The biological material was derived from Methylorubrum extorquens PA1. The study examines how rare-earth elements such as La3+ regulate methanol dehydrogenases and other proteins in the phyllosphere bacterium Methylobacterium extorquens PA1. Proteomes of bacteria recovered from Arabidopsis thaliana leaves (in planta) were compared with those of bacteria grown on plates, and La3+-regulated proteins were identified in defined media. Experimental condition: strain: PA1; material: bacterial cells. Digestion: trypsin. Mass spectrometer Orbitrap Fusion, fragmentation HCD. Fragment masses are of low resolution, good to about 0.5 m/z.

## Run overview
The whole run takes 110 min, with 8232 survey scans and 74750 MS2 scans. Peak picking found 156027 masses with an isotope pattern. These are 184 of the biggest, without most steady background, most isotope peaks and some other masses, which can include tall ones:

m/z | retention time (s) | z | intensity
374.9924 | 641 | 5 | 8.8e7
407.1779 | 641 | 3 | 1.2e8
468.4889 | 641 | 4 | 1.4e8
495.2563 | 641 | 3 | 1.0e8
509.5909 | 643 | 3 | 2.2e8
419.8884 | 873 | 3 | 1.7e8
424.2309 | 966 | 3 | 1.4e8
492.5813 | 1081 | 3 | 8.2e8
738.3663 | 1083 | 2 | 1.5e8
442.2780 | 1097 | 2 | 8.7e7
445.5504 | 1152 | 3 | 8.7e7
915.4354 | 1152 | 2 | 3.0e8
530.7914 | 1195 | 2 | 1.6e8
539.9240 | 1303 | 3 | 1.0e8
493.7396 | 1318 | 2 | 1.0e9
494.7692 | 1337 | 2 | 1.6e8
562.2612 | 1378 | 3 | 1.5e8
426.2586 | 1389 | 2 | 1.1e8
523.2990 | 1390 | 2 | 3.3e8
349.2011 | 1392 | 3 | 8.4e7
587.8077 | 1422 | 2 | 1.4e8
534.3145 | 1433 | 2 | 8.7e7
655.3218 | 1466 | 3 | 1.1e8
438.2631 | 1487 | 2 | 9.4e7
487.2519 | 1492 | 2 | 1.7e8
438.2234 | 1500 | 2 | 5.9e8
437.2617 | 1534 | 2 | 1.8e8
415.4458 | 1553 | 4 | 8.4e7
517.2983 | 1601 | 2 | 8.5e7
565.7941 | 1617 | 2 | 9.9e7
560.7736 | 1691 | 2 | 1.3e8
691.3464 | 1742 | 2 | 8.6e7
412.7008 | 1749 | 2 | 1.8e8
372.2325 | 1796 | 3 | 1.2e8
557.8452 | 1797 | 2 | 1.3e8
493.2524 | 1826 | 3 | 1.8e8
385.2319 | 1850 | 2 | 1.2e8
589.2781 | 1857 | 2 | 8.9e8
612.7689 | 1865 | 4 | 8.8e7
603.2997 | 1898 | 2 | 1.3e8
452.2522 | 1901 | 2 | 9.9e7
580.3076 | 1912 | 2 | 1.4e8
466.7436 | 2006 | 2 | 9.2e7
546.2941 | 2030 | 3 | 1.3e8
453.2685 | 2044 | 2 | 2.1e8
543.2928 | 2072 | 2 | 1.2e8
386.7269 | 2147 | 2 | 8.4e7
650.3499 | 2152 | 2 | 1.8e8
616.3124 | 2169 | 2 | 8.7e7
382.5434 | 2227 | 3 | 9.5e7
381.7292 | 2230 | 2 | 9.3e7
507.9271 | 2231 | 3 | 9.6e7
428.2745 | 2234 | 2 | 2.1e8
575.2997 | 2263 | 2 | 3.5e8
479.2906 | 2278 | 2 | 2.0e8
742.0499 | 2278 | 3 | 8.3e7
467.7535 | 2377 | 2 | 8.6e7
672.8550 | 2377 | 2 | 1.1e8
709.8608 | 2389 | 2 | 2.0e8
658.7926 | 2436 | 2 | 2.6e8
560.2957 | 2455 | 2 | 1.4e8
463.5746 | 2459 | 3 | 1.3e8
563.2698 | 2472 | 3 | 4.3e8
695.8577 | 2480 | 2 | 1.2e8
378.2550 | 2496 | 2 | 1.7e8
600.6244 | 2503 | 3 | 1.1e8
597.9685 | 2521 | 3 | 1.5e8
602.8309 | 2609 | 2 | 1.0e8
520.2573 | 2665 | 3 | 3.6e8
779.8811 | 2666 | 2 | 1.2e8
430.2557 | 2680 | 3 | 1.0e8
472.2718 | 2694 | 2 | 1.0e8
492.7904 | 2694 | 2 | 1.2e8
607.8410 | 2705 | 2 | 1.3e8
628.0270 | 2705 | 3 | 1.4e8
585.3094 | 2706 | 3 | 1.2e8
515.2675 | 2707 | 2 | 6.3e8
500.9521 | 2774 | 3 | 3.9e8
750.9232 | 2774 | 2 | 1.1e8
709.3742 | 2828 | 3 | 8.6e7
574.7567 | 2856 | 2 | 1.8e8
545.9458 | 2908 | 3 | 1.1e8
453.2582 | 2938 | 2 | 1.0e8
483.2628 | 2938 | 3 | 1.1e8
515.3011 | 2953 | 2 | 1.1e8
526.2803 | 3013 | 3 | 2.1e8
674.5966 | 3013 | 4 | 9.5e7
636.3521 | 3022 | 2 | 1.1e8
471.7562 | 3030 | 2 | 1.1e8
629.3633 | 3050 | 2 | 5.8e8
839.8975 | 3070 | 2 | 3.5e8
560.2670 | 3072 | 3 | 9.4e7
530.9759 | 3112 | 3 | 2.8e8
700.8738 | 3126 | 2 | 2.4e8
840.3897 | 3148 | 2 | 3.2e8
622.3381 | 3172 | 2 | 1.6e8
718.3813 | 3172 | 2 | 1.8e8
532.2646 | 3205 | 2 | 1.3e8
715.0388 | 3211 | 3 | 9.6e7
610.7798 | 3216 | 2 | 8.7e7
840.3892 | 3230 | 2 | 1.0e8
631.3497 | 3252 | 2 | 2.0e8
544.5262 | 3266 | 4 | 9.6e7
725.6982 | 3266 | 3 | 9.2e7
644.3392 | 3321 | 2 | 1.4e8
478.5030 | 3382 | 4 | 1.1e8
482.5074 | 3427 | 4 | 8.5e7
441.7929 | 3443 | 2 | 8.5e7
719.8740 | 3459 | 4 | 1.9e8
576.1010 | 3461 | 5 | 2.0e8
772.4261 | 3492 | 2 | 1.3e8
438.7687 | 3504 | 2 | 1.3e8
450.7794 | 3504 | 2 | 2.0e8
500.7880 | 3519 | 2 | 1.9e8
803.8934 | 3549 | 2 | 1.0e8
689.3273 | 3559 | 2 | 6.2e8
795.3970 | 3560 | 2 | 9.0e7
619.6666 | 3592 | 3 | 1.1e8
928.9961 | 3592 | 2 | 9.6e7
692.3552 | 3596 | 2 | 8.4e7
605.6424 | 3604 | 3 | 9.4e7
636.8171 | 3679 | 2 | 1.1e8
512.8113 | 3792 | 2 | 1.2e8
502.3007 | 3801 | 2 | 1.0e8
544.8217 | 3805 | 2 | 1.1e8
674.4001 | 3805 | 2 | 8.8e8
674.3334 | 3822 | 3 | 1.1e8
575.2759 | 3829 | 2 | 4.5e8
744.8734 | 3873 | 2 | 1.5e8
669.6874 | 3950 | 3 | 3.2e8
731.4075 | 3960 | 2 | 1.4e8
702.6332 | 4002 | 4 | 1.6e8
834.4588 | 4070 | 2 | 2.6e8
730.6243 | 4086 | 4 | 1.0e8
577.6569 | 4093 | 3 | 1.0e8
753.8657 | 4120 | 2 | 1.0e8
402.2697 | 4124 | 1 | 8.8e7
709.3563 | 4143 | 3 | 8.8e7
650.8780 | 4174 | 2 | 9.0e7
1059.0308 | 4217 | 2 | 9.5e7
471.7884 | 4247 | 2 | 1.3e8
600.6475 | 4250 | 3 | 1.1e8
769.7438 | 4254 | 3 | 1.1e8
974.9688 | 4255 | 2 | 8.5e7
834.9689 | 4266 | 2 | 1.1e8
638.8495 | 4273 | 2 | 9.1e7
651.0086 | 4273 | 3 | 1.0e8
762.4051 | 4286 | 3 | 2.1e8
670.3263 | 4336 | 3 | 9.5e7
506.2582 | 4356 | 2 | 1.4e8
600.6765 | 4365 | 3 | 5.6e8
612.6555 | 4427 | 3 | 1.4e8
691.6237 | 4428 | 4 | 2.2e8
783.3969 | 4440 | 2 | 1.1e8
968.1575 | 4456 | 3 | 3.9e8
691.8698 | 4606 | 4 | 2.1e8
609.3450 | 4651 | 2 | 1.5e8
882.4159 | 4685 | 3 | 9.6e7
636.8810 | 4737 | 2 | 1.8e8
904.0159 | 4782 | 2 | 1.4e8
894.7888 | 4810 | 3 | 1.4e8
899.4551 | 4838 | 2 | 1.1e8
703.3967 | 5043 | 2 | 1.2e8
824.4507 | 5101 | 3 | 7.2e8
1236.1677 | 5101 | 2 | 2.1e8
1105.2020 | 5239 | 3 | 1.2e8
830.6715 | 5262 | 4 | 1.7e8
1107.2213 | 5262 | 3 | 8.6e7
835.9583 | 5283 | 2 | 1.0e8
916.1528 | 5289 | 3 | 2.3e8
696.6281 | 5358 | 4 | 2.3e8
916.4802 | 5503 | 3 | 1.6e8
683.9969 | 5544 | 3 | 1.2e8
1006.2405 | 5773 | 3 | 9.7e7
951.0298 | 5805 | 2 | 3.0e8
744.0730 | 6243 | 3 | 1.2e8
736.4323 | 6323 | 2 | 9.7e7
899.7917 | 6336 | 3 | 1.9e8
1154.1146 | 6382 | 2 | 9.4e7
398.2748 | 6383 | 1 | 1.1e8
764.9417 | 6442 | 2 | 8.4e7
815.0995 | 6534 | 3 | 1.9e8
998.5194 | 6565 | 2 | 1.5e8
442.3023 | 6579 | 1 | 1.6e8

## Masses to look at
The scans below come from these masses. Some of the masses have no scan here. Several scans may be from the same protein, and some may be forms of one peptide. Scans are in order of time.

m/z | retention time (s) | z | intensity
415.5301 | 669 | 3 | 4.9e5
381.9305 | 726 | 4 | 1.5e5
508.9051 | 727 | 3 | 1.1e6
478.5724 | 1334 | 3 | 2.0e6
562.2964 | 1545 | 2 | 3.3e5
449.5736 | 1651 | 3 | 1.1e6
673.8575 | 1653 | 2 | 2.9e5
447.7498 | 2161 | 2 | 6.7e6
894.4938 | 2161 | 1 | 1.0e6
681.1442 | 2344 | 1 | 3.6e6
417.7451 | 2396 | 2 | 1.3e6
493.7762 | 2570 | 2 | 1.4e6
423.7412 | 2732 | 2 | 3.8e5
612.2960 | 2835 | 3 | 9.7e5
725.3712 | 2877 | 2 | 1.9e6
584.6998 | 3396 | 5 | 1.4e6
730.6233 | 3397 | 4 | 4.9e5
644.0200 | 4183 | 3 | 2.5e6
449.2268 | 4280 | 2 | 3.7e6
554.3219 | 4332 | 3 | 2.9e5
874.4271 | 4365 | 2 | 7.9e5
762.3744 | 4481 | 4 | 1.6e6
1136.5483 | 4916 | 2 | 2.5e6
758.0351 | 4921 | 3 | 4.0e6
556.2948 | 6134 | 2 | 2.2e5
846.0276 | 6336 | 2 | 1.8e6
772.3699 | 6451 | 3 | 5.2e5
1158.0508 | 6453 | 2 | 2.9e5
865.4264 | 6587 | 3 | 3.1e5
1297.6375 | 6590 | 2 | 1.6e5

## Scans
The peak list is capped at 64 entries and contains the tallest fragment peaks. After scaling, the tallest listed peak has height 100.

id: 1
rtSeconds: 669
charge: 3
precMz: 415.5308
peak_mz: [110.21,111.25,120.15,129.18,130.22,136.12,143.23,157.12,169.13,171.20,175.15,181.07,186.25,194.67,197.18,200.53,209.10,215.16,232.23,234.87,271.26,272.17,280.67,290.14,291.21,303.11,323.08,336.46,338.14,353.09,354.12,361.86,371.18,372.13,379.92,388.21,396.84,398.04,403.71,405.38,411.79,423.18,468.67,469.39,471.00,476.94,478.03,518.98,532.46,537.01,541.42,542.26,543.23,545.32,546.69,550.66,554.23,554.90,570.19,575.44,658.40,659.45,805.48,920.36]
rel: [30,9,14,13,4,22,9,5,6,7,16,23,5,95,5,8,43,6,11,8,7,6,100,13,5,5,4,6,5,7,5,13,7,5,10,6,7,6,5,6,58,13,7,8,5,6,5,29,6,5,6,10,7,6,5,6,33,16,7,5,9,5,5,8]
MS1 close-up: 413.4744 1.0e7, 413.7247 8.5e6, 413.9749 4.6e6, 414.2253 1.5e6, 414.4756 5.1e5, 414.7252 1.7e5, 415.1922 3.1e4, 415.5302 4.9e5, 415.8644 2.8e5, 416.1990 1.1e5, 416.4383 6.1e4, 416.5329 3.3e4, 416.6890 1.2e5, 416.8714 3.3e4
Peptide call: HAVDFDGDGRR - secure, 99%
Source protein: Lytic murein transglycosylase (KEC54_16970, A0AAX3WBG3, Methylorubrum extorquens)
Ions assigned:
175.15	y1
388.21	y3
194.67	y3++
280.67	y5++
338.14	y6++
411.79	y7++
469.39	y8++
518.98	y9++
554.23	y10++
209.10	b2
423.18	b4
570.19	b5
920.36	y8-NH3
290.14	b3-H2O
181.07	a2
542.26	y5-H2O or a5
110.21	H immonium
120.15	F immonium

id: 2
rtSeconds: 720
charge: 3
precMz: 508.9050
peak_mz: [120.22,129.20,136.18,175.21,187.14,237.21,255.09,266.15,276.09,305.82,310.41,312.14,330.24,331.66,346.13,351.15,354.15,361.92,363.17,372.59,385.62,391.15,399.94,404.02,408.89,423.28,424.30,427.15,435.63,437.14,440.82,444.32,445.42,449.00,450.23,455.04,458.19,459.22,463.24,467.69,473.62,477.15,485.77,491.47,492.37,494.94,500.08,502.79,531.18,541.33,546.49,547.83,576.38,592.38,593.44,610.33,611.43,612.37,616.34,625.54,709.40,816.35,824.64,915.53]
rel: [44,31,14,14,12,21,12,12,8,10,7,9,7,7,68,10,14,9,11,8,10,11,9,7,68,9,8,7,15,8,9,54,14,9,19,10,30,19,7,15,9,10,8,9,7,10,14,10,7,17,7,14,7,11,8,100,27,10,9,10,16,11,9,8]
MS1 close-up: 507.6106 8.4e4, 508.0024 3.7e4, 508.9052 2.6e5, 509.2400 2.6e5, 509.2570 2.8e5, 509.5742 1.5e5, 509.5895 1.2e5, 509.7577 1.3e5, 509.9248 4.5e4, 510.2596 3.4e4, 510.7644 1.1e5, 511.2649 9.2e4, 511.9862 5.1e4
Peptide call: FKHQC(+57.02)DVTYGNR - secure, 99%
Source protein: Radical SAM core domain-containing protein (TK0001_1463, A0A2N9AL29, Methylorubrum extorquens)
Ions assigned:
175.21	y1
346.13	y3
610.33	y5
709.40	y6
625.54	y10++
276.09	b2
541.33	b4
351.15	b5++
816.35	b6
408.89	b6++
915.53	b7
458.19	b7++
305.82	y5++ or b7+++
120.22	F immonium
136.18	Y immonium
611.43	y5 M+1

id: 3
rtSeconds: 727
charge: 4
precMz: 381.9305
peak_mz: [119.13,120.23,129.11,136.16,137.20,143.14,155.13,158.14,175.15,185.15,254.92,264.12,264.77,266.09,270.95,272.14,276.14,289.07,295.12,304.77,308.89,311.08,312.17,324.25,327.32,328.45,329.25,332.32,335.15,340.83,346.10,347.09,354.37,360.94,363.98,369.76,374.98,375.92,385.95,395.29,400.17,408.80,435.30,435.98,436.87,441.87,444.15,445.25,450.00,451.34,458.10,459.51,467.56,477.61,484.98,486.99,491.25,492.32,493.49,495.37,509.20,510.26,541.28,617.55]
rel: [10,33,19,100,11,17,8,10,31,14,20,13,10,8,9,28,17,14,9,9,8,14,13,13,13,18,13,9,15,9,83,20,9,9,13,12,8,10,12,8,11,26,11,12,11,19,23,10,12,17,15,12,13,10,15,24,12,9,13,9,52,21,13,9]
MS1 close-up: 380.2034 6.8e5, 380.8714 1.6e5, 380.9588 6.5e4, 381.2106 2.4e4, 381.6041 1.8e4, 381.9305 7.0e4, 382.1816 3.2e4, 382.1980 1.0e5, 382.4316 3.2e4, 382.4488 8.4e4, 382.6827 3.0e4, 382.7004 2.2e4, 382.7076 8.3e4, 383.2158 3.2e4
Same neutral mass as scan 2, in a different charge state and at about the same time. Shared peaks include scan 2's b2, b4, b6++, y1 and y3.
Peptide call: FKHQC(+57.02)DVTYGNR - secure, 99%
Source protein: Radical SAM core domain-containing protein (TK0001_1463, A0A2N9AL29, Methylorubrum extorquens)
Ions assigned:
175.15	y1
289.07	y2
346.10	y3
509.20	y4
276.14	b2
541.28	b4
408.80	b6++
272.14	y2-NH3
491.25	y4-H2O
120.23	F immonium
136.16	Y immonium
510.26	y4 M+1

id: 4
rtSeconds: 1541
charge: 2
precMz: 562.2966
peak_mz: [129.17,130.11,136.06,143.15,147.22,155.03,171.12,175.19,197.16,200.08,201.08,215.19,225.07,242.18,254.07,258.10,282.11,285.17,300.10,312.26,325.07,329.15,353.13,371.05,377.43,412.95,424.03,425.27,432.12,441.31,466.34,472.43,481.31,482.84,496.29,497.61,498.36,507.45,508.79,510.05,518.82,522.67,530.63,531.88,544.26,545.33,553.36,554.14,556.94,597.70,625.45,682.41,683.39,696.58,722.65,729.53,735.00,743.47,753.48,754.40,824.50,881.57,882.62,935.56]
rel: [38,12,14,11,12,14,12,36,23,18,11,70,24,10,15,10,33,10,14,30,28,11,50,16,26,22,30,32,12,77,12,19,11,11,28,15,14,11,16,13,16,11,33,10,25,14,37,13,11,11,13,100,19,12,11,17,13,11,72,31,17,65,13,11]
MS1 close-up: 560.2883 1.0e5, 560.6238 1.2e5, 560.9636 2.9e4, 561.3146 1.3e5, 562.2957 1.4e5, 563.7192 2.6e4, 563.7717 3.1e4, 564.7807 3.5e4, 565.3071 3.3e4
Peptide call: ELGAAGEALHR - secure, 99%
Source protein: UDP-N-acetylmuramoyl-tripeptide--D-alanyl-D-alanine ligase (murF, A0AAX3WEB3, Methylorubrum extorquens)
Ions assigned:
175.19	y1
312.26	y2
425.27	y3
496.29	y4
625.45	y5
682.41	y6
753.48	y7
377.43	y7++
824.50	y8
412.95	y8++
881.57	y9
441.31	y9++
300.10	b3
282.11	b3-H2O
481.31	b6-H2O
215.19	a2
553.36	precursor-H2O++
683.39	y6 M+1
754.40	y7 M+1
882.62	y9 M+1

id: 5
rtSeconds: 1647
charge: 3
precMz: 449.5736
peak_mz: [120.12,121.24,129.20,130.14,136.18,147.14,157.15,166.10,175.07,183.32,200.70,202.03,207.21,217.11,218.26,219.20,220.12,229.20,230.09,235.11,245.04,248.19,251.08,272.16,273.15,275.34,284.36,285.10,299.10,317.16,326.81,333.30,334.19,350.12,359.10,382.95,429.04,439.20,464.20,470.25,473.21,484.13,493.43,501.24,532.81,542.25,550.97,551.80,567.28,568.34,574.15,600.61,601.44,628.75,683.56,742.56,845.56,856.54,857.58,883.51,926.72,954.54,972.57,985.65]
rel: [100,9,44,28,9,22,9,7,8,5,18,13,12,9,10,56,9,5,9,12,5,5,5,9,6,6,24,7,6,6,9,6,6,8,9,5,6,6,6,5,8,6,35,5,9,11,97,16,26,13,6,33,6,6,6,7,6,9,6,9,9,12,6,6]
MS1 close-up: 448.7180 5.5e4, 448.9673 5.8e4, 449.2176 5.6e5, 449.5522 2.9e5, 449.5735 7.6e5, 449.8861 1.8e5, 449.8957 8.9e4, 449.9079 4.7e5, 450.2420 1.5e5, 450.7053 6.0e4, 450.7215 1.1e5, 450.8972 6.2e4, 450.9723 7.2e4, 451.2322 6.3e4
Peptide call: FVDENIRPASAK - secure, 99%
Source protein: Radical SAM core domain-containing protein (TK0001_1463, A0A2N9AL29, Methylorubrum extorquens)
Ions assigned:
147.14	y1
218.26	y2
473.21	y5
742.56	y7
856.54	y8
985.65	y9
493.43	y9++
550.97	y10++
600.61	y11++
129.20	y1-H2O
229.20	b2-H2O
219.20	a2
334.19	a3
120.12	F immonium
857.58	y8 M+1

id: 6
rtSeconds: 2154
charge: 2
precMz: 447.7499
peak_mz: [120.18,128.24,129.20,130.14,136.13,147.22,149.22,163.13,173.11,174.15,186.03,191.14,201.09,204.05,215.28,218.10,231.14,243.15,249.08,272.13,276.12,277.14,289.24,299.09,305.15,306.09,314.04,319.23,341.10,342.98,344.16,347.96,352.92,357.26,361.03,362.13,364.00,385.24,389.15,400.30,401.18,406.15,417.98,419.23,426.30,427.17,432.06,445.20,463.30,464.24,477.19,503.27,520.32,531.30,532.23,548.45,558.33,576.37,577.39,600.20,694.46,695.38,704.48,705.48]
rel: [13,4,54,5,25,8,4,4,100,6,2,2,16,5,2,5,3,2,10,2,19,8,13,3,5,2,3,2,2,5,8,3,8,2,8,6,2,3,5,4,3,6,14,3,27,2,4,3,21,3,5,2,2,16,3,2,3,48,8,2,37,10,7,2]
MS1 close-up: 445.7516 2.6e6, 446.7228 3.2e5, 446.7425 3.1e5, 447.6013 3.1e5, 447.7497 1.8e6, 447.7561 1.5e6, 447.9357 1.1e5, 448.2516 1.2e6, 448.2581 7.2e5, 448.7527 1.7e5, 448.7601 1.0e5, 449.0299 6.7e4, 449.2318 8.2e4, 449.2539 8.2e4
Peptide call: SLYLEAAK - secure, 99%
Source protein: Bacterioferritin (bfr, A0A1S1P7U4, Methylorubrum extorquens)
Ions assigned:
147.22	y1
218.10	y2
289.24	y3
531.30	y5
694.46	y6
201.09	b2
477.19	b4
129.20	y1-H2O
272.13	y3-NH3
400.30	y4-H2O
173.11	a2
136.13	Y immonium
532.23	y5 M+1
695.38	y6 M+1

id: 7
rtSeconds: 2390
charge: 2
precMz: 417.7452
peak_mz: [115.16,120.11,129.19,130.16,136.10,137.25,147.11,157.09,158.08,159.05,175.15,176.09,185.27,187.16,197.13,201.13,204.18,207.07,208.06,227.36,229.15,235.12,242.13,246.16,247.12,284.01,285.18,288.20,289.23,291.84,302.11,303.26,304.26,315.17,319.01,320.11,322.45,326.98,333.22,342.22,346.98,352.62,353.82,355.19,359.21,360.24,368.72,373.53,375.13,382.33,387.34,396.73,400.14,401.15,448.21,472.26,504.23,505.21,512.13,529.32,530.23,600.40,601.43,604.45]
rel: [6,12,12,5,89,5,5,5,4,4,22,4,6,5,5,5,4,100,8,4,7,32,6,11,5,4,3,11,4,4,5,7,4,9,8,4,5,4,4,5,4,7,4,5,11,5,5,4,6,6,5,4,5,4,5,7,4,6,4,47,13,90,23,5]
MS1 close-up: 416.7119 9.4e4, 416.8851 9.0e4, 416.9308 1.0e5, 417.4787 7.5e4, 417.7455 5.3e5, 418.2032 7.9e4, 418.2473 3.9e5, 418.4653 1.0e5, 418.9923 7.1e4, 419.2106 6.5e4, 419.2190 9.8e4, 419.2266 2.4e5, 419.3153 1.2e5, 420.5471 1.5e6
Peptide call: AYAGLLAR - secure, 99%
Source protein: UDP-3-O-acylglucosamine N-acyltransferase (lpxD, A9W4H0, Methylorubrum extorquens)
Ions assigned:
175.15	y1
246.16	y2
359.21	y3
472.26	y4
529.32	y5
600.40	y6
235.12	b2
157.09	y1-H2O
229.15	y2-NH3
342.22	y3-NH3
288.20	b3-H2O
207.07	a2
136.10	Y immonium
530.23	y5 M+1
601.43	y6 M+1

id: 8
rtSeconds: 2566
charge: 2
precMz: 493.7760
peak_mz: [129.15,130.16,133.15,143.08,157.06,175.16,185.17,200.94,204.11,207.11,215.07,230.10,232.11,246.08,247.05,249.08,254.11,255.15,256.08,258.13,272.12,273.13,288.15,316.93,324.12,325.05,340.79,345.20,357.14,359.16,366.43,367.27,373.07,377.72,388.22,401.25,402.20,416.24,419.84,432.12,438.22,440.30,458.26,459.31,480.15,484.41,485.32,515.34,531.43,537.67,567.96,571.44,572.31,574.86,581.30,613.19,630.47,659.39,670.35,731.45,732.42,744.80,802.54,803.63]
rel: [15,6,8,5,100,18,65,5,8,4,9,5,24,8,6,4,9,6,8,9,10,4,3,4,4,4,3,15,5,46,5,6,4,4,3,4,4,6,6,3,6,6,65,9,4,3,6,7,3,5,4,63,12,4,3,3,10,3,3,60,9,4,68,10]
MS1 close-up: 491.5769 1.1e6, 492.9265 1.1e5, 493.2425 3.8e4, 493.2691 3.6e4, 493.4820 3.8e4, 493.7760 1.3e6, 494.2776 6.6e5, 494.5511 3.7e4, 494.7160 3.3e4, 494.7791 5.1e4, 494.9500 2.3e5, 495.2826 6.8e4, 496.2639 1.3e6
Peptide call: ALAC(+57.02)LVSPR - secure, 99%
Source protein: UDP-3-O-acylglucosamine N-acyltransferase (lpxD, A9W4H0, Methylorubrum extorquens)
Ions assigned:
175.16	y1
272.12	y2
359.16	y3
458.26	y4
571.44	y5
731.45	y6
802.54	y7
185.17	b2
416.24	b4
254.11	y2-H2O
440.30	y4-H2O
388.22	a4
157.06	a2 or y1-H2O
459.31	y4 M+1
572.31	y5 M+1
732.42	y6 M+1
803.63	y7 M+1

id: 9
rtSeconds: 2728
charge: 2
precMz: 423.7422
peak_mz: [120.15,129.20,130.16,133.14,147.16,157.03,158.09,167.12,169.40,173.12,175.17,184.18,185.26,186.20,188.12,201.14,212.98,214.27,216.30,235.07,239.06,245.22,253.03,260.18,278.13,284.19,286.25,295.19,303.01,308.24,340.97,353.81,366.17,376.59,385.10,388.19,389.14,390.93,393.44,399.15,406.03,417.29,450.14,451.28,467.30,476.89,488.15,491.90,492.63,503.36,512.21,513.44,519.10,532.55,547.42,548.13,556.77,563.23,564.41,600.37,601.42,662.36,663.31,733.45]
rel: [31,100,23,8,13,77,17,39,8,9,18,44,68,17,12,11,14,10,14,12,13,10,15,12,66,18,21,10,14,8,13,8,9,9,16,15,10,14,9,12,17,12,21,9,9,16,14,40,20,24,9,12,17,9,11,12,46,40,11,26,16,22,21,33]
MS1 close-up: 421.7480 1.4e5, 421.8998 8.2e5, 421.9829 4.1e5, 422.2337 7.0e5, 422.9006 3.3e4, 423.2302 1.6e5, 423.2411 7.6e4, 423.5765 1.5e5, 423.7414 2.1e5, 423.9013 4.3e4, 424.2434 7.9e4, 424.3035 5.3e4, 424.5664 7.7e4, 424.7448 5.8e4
Peptide call: IAVLGDMK - secure, 99%
Source protein: UDP-N-acetylmuramoyl-tripeptide--D-alanyl-D-alanine ligase (murF, A0AAX3WEB3, Methylorubrum extorquens)
Ions assigned:
147.16	y1
278.13	y2
450.14	y4
563.23	y5
662.36	y6
733.45	y7
185.26	b2
284.19	b3
129.20	y1-H2O
260.18	y2-H2O
167.12	b2-H2O
157.03	a2
564.41	y5 M+1

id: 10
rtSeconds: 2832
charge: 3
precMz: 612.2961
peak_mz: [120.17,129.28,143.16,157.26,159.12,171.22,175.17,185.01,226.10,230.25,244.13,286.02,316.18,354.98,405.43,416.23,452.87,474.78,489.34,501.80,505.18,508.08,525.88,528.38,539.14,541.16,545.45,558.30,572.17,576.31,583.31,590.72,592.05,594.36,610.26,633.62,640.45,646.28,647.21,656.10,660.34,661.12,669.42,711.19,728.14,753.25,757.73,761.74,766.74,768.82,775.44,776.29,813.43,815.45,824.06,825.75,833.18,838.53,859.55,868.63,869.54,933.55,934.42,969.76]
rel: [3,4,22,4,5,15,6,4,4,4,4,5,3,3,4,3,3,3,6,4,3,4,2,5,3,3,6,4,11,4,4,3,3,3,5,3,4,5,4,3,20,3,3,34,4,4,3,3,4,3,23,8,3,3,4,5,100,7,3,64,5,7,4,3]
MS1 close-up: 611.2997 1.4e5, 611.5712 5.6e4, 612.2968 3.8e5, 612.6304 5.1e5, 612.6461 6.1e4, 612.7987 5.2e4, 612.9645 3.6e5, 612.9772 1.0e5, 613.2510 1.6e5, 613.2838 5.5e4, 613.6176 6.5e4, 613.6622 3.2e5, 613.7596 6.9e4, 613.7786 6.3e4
Peptide call: VADETTERPFAEWQR - secure, 99%
Source protein: Lytic murein transglycosylase (KEC54_16970, A0AAX3WBG3, Methylorubrum extorquens)
Ions assigned:
175.17	y1
489.34	y3
933.55	y7
545.45	y8++
660.34	y10++
711.19	y11++
775.44	y12++
833.18	y13++
868.63	y14++
171.22	b2
143.16	a2
120.17	F immonium
159.12	W immonium
934.42	y7 M+1

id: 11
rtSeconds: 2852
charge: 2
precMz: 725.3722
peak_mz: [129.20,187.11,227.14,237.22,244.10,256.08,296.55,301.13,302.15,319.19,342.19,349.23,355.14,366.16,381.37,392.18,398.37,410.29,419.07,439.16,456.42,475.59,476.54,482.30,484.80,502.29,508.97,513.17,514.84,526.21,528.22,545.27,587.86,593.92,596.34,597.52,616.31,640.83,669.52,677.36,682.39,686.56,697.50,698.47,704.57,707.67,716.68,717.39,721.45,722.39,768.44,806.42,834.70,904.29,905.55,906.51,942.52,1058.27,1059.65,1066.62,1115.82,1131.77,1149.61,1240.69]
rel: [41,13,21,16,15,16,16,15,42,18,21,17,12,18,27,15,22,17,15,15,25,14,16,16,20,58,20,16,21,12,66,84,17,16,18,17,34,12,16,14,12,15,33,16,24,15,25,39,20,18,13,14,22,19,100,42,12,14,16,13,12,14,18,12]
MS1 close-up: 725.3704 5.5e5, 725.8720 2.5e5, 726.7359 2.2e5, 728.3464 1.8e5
Peptide call: HVGGLEQIAPEK(+43.01)E - outside chance, 30%
Source protein: Bacterioferritin (bfr, A0A1S1P7U4, Methylorubrum extorquens), if the peptide is right
Ions assigned:
319.19	y2
545.27	y4
616.31	y5
237.22	b2
721.45	b7
905.55	b9
1131.77	b11
302.15	y2-NH3
716.68	precursor-H2O++
906.51	b9 M+1

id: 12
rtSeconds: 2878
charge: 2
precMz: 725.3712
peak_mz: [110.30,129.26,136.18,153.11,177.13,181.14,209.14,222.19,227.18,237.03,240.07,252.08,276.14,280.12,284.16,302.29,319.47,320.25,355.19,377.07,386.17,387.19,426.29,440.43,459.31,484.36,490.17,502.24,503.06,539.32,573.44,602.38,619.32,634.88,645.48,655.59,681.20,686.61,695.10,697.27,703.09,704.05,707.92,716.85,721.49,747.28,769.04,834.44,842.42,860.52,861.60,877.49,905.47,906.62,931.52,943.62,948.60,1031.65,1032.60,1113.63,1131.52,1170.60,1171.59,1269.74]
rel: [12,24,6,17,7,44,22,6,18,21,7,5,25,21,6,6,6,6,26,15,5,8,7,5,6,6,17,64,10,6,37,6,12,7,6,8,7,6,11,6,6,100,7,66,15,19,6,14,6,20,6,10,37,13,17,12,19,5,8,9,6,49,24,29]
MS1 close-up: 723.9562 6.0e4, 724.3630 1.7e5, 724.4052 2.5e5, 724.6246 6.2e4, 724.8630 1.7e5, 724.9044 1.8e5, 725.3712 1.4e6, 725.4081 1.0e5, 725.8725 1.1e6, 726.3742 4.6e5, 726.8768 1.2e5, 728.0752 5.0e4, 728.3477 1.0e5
Peptide call: (+43.01)-HVGGLEQIAPEKE - probable, 85%
Source protein: Bacterioferritin (bfr, A0A1S1P7U4, Methylorubrum extorquens)
Ions assigned:
276.14	y2
502.24	y4
573.44	y5
943.62	y8
1113.63	y10
1170.60	y11
1269.74	y12
181.14	b1
280.12	b2
877.49	b8
948.60	b9
387.19	y3-H2O
484.36	y4-H2O
747.28	b7-NH3
860.52	b8-NH3
931.52	b9-NH3
153.11	a1
252.08	a2
716.85	precursor-H2O++
110.30	H immonium
503.06	y4 M+1
861.60	b8-NH3 M+1
1171.59	y11 M+1

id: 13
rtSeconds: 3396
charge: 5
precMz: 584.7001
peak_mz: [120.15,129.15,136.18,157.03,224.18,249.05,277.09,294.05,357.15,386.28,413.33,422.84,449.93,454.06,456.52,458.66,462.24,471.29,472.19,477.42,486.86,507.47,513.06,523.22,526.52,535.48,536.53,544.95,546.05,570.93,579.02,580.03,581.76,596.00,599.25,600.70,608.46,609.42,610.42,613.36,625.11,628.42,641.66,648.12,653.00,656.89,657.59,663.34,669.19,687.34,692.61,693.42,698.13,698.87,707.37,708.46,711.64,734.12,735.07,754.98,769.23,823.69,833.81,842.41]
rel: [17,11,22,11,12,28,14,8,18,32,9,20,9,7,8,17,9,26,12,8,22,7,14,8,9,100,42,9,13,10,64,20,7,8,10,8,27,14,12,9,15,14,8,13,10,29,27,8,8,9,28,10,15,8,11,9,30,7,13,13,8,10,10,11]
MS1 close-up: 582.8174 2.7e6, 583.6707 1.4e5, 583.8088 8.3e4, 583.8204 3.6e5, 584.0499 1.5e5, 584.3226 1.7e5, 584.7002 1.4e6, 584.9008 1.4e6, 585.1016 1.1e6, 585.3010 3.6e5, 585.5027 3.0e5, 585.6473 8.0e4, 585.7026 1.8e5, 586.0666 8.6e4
Peptide call: LYEEAMRPGSLFAAAGVSPGAHVHPQAR - secure, 99%
Source protein: UDP-3-O-acylglucosamine N-acyltransferase (lpxD, A9W4H0, Methylorubrum extorquens)
Ions assigned:
471.29	y4
608.46	y5
707.37	y6
579.02	y11++
692.61	y14++
277.09	b2
698.13	b12++
769.23	b14++
535.48	b4 or y10++
120.15	F immonium
136.18	Y immonium
609.42	y5 M+1

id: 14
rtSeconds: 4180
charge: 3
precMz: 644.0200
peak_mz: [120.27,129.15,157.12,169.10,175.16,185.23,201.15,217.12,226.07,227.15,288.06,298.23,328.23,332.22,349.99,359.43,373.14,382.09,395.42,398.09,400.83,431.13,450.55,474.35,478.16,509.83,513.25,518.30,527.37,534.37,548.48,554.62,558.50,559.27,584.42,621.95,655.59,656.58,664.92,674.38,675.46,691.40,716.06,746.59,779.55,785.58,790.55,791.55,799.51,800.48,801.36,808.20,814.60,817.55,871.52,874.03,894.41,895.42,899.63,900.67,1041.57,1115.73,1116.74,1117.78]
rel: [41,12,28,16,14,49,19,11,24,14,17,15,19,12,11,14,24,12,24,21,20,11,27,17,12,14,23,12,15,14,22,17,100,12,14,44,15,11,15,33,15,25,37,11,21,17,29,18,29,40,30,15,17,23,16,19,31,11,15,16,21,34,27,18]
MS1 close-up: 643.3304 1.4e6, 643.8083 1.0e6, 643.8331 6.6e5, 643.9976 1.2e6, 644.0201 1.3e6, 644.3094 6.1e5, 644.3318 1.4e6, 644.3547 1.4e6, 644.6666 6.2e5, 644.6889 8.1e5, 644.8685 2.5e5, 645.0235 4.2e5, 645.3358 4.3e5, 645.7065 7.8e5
Peptide call: LALSDFPAPAYEAAPLKR - secure, 99%
Source protein: Radical SAM core domain-containing protein (TK0001_1463, A0A2N9AL29, Methylorubrum extorquens)
Ions assigned:
175.16	y1
513.25	y4
584.42	y5
655.59	y6
474.35	y8++
509.83	y9++
1115.73	y10
558.50	y10++
716.06	y13++
185.23	b2
298.23	b3
814.60	b16++
664.92	b13-H2O++
157.12	a2 or y1-H2O
120.27	F immonium
1116.74	y10 M+1

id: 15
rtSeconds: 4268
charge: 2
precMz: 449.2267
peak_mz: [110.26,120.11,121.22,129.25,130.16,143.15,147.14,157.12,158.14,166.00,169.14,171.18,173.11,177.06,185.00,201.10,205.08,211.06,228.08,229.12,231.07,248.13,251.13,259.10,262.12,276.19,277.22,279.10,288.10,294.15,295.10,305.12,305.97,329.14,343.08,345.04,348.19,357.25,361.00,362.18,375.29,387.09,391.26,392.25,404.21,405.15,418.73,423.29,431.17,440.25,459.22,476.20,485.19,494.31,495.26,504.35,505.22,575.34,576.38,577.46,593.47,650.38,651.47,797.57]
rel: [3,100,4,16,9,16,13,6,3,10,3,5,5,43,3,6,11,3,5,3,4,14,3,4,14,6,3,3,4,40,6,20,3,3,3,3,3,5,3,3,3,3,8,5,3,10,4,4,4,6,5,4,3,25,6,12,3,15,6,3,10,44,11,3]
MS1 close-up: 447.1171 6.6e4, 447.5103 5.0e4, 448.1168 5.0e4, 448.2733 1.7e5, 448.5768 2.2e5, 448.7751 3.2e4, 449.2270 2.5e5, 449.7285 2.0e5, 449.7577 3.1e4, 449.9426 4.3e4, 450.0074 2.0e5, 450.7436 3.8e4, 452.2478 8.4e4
Peptide call: unidentified

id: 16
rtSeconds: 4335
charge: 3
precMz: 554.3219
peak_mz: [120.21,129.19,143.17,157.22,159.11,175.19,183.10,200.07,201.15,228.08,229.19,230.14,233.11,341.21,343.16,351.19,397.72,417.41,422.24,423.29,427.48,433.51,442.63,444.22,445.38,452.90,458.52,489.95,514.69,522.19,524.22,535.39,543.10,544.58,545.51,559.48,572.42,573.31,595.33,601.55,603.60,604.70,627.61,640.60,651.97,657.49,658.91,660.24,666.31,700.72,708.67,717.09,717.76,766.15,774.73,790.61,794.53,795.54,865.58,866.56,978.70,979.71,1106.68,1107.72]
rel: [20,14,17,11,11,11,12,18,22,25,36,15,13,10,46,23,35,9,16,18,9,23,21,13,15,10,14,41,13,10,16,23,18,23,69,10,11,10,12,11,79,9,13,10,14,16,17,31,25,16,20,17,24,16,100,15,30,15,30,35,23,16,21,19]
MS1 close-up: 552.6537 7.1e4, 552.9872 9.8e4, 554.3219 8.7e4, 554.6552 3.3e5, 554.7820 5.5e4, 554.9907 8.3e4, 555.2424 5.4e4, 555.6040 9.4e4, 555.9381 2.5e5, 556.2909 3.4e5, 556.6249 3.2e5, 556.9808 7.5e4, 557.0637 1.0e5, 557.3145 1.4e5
Peptide call: IDNLVQIAHNVVIGR - secure, 99%
Source protein: UDP-3-O-acylglucosamine N-acyltransferase (lpxD, A9W4H0, Methylorubrum extorquens)
Ions assigned:
175.19	y1
444.22	y4
657.49	y6
794.53	y7
397.72	y7++
865.58	y8
433.51	y8++
978.70	y9
489.95	y9++
1106.68	y10
603.60	y11++
660.24	y12++
717.09	y13++
774.73	y14++
229.19	b2
343.16	b3
658.91	b12++
201.15	a2
795.54	y7 M+1
979.71	y9 M+1
1107.72	y10 M+1

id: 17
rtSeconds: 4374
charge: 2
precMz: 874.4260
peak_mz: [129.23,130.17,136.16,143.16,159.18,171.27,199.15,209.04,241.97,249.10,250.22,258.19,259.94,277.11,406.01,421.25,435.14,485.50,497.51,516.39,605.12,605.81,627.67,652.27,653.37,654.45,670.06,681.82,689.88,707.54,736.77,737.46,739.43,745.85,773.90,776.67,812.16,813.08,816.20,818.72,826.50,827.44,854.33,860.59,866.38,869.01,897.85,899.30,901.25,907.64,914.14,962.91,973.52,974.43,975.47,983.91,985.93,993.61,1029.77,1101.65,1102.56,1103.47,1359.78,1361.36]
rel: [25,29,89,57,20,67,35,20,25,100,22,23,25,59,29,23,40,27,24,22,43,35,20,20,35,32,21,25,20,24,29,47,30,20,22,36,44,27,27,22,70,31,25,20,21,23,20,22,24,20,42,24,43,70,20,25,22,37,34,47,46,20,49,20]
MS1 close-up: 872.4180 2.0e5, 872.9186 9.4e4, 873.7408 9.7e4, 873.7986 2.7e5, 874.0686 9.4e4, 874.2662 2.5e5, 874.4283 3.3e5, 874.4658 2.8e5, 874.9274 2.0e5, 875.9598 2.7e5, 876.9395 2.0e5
Peptide call: YLIGSLQFSSGC(+57.02)PYR - secure, 99%
Source protein: Radical SAM core domain-containing protein (TK0001_1463, A0A2N9AL29, Methylorubrum extorquens)
Ions assigned:
435.14	y3
652.27	y5
739.43	y6
826.50	y7
973.52	y8
1101.65	y9
736.77	y13++
277.11	b2
516.39	b5-H2O
249.10	a2
827.44	y7 M+1

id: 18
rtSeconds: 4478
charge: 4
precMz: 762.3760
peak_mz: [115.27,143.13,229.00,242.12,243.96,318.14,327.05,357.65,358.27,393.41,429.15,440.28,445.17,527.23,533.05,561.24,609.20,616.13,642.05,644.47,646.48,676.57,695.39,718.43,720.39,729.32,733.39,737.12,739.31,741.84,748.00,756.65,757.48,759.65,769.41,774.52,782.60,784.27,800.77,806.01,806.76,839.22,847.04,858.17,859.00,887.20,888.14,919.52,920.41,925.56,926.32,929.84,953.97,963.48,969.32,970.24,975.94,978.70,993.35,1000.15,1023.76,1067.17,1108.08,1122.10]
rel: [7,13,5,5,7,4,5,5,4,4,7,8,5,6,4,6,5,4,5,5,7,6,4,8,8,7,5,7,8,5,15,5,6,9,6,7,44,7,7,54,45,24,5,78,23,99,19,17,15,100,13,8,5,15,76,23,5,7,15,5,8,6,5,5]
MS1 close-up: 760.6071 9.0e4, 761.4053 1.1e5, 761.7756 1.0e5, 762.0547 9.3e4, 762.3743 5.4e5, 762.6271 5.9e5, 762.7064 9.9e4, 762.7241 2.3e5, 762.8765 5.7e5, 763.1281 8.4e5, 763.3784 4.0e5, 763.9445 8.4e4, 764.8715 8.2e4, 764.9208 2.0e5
Peptide call: unassigned

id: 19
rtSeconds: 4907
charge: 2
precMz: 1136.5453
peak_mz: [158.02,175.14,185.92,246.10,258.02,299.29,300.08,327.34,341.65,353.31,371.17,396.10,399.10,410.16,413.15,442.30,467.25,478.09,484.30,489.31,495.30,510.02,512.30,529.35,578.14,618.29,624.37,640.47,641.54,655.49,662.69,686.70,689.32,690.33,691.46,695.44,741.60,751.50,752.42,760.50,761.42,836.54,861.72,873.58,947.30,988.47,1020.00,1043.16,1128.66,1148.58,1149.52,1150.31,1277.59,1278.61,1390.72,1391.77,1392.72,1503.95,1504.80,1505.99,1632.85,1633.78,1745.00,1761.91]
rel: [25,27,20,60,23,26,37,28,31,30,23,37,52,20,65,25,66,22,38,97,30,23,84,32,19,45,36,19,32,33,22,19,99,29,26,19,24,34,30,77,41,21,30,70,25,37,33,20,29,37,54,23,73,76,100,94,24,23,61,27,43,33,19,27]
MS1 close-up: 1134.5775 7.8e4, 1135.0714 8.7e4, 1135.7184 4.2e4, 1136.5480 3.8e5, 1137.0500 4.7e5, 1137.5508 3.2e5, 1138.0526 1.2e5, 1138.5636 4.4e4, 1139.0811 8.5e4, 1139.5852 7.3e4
Peptide call: IGQNVQEIIEC(+57.02)DLAAENEAR - secure, 99%
Source protein: Bacterioferritin (bfr, A0A1S1P7U4, Methylorubrum extorquens)
Ions assigned:
175.14	y1
246.10	y2
489.31	y4
618.29	y5
689.32	y6
760.50	y7
873.58	y8
988.47	y9
1148.58	y10
1277.59	y11
1390.72	y12
1503.95	y13
1632.85	y14
299.29	b3
413.15	b4
512.30	b5
640.47	b6
495.30	b5-NH3
751.50	b7-H2O
484.30	a5
690.33	y6 M+1
761.42	y7 M+1
1391.77	y12 M+1
1633.78	y14 M+1

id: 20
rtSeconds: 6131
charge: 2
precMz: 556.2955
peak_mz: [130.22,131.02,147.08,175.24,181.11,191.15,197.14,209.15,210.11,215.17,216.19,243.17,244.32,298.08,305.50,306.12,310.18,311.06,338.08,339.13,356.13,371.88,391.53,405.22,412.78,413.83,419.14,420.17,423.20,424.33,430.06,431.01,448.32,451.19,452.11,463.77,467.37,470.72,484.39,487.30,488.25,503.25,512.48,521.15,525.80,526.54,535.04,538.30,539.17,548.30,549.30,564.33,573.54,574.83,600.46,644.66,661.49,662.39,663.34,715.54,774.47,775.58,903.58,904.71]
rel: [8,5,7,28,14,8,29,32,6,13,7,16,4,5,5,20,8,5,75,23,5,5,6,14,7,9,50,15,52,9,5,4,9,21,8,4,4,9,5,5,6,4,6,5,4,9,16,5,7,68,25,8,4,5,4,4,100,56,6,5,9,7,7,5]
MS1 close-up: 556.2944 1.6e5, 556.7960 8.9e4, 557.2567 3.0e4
Peptide call: (-17.03)-QPEILELMR - secure, 99%
Source protein: Radical SAM core domain-containing protein (TK0001_1463, A0A2N9AL29, Methylorubrum extorquens)
Ions assigned:
175.24	y1
306.12	y2
419.14	y3
548.30	y4
661.49	y5
774.47	y6
903.58	y7
209.15	b2
338.08	b3
451.19	b4
564.33	b5
191.15	b2-H2O
181.11	a2
310.18	a3
420.17	y3 M+1
452.11	b4 M+1
549.30	y4 M+1
662.39	y5 M+1
904.71	y7 M+1

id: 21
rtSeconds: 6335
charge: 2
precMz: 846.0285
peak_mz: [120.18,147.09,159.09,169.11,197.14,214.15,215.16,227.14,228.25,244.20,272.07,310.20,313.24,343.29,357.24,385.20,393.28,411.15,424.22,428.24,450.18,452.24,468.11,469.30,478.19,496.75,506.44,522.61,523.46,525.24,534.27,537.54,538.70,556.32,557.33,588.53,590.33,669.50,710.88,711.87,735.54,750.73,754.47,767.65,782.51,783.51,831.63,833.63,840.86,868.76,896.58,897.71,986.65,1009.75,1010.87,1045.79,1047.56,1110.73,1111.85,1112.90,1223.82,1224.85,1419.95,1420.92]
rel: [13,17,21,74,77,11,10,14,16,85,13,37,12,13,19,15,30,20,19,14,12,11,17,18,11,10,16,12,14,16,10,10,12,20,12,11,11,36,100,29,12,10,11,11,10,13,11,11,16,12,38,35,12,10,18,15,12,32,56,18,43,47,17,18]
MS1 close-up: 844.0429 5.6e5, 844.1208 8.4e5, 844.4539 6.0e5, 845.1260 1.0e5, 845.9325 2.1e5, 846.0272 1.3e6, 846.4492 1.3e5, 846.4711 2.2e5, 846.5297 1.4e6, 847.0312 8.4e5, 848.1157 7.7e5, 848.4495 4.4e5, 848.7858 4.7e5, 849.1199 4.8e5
Peptide call: SAIPVLTINLLQALPK - secure, 99%
Source protein: Radical SAM core domain-containing protein (TK0001_1463, A0A2N9AL29, Methylorubrum extorquens)
Ions assigned:
147.09	y1
357.24	y3
428.24	y4
556.32	y5
669.50	y6
782.51	y7
896.58	y8
1009.75	y9
1110.73	y10
1223.82	y11
1419.95	y13
710.88	y13++
159.09	b2
272.07	b3
227.14	y2-NH3
244.20	y2 or a3
1420.92	y13 M+1

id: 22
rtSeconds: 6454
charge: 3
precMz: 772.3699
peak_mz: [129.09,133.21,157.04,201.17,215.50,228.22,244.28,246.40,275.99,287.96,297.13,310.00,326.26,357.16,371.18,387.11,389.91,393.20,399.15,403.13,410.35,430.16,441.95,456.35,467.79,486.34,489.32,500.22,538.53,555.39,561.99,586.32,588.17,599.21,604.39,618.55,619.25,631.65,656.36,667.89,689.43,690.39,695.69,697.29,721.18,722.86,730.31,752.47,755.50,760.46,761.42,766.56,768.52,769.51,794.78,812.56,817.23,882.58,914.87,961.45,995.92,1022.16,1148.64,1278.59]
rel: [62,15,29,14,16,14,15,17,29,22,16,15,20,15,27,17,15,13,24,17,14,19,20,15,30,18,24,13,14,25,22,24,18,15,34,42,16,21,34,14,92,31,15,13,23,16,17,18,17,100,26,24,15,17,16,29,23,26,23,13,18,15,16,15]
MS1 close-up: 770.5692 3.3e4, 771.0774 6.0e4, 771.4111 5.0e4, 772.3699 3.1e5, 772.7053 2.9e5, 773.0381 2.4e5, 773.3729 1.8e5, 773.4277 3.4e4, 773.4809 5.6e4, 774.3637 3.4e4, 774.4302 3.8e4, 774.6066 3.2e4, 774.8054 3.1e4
Relative to scan 19, the neutral mass is about 43.01 Da heavier. Shared peaks include that scan's y4, y5, y6, y7 and y10. Moved by the same mass: that scan's b4 to 456.35, b5 to 555.39.
Peptide call: (+43.01)-IGQNVQEIIEC(+57.02)DLAAENEAR - probable, 90%
Source protein: Bacterioferritin (bfr, A0A1S1P7U4, Methylorubrum extorquens)
Ions assigned:
489.32	y4
618.55	y5
689.43	y6
760.46	y7
1148.64	y10
752.47	y13++
817.23	y14++
456.35	b4
555.39	b5
812.56	b7
228.22	y2-H2O
769.51	b13-H2O++
129.09	a1
766.56	precursor-H2O+++
690.39	y6 M+1
761.42	y7 M+1

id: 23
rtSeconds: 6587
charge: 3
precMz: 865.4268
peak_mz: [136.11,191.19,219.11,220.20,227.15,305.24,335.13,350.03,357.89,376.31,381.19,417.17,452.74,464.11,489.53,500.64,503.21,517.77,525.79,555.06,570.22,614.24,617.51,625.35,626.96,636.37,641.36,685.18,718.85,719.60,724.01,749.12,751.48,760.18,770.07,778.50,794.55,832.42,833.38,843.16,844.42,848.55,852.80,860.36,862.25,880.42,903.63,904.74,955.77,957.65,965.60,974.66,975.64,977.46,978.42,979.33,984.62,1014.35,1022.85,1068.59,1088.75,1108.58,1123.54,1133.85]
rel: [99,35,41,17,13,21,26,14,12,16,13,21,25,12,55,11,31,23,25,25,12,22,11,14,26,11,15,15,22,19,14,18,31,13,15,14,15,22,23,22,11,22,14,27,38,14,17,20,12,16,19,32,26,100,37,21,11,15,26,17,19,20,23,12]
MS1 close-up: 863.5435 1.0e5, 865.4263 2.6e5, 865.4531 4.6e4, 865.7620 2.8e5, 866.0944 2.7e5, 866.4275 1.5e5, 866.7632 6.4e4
Peptide call: AFMPPQGLLLIAAYMPETWEC(+57.02)R - secure, 99%
Source protein: Radical SAM core domain-containing protein (TK0001_1463, A0A2N9AL29, Methylorubrum extorquens)
Ions assigned:
335.13	y2
464.11	y3
751.48	y5
376.31	y5++
880.42	y6
977.46	y7
489.53	y7++
1108.58	y8
636.37	y9++
1123.54	y19++
219.11	b2
350.03	b3
1068.59	b10
626.96	b12++
191.19	a2
136.11	Y immonium
978.42	y7 M+1

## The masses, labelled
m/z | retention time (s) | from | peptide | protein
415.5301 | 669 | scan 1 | HAVDFDGDGRR | Lytic murein transglycosylase (A0AAX3WBG3)
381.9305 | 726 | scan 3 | FKHQC(+57.02)DVTYGNR | Radical SAM core domain-containing protein (A0A2N9AL29)
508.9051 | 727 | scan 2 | FKHQC(+57.02)DVTYGNR | Radical SAM core domain-containing protein (A0A2N9AL29)
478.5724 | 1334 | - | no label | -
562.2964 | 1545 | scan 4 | ELGAAGEALHR | murF
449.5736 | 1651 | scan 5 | FVDENIRPASAK | Radical SAM core domain-containing protein (A0A2N9AL29)
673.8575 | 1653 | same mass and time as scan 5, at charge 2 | FVDENIRPASAK | Radical SAM core domain-containing protein (A0A2N9AL29)
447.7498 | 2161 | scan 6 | SLYLEAAK | bfr
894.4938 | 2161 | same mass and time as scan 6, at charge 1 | SLYLEAAK | bfr
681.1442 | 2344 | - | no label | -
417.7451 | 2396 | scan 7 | AYAGLLAR | lpxD
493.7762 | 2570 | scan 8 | ALAC(+57.02)LVSPR | lpxD
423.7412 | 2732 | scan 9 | IAVLGDMK | murF
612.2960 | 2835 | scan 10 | VADETTERPFAEWQR | Lytic murein transglycosylase (A0AAX3WBG3)
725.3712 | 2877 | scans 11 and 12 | (+43.01)-HVGGLEQIAPEKE | bfr
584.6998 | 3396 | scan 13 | LYEEAMRPGSLFAAAGVSPGAHVHPQAR | lpxD
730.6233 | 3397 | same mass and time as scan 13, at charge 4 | LYEEAMRPGSLFAAAGVSPGAHVHPQAR | lpxD
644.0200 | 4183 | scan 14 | LALSDFPAPAYEAAPLKR | Radical SAM core domain-containing protein (A0A2N9AL29)
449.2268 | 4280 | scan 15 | no label | -
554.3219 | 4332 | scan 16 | IDNLVQIAHNVVIGR | lpxD
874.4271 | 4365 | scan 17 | YLIGSLQFSSGC(+57.02)PYR | Radical SAM core domain-containing protein (A0A2N9AL29)
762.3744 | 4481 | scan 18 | no label | -
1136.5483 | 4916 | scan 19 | IGQNVQEIIEC(+57.02)DLAAENEAR | bfr
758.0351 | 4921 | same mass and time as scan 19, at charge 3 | IGQNVQEIIEC(+57.02)DLAAENEAR | bfr
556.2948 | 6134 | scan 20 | (-17.03)-QPEILELMR | Radical SAM core domain-containing protein (A0A2N9AL29)
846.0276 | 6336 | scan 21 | SAIPVLTINLLQALPK | Radical SAM core domain-containing protein (A0A2N9AL29)
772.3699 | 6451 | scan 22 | (+43.01)-IGQNVQEIIEC(+57.02)DLAAENEAR | bfr
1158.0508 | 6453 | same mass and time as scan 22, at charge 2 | (+43.01)-IGQNVQEIIEC(+57.02)DLAAENEAR | bfr
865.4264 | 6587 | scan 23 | AFMPPQGLLLIAAYMPETWEC(+57.02)R | Radical SAM core domain-containing protein (A0A2N9AL29)
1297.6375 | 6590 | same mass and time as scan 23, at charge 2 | AFMPPQGLLLIAAYMPETWEC(+57.02)R | Radical SAM core domain-containing protein (A0A2N9AL29)

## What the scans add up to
- Scans 1 and 10: 2 peptides of Lytic murein transglycosylase (KEC54_16970, A0AAX3WBG3, Methylorubrum extorquens). These scans cover residues 205-215 and 257-271 of its 413 residues.
- Scans 2, 3, 5, 14, 17, 20, 21 and 23: 7 peptides of Radical SAM core domain-containing protein (TK0001_1463, A0A2N9AL29, Methylorubrum extorquens). These scans cover residues 39-72, 161-193, 277-285, 357-372 and 425-436 of its 547 residues.
- Scans 4 and 9: 2 peptides of UDP-N-acetylmuramoyl-tripeptide--D-alanyl-D-alanine ligase (murF, A0AAX3WEB3, Methylorubrum extorquens). These scans cover residues 376-394 of its 487 residues.
- Scans 6, 12, 19 and 22: 3 peptides of Bacterioferritin (bfr, A0A1S1P7U4, Methylorubrum extorquens). These scans cover residues 79-106 and 153-165 of its 165 residues. Scan 11 may belong here too.
- Scans 7, 8, 13 and 16: 4 peptides of UDP-3-O-acylglucosamine N-acyltransferase (lpxD, A9W4H0, Methylorubrum extorquens). These scans cover residues 67-75, 95-130 and 249-263 of its 351 residues.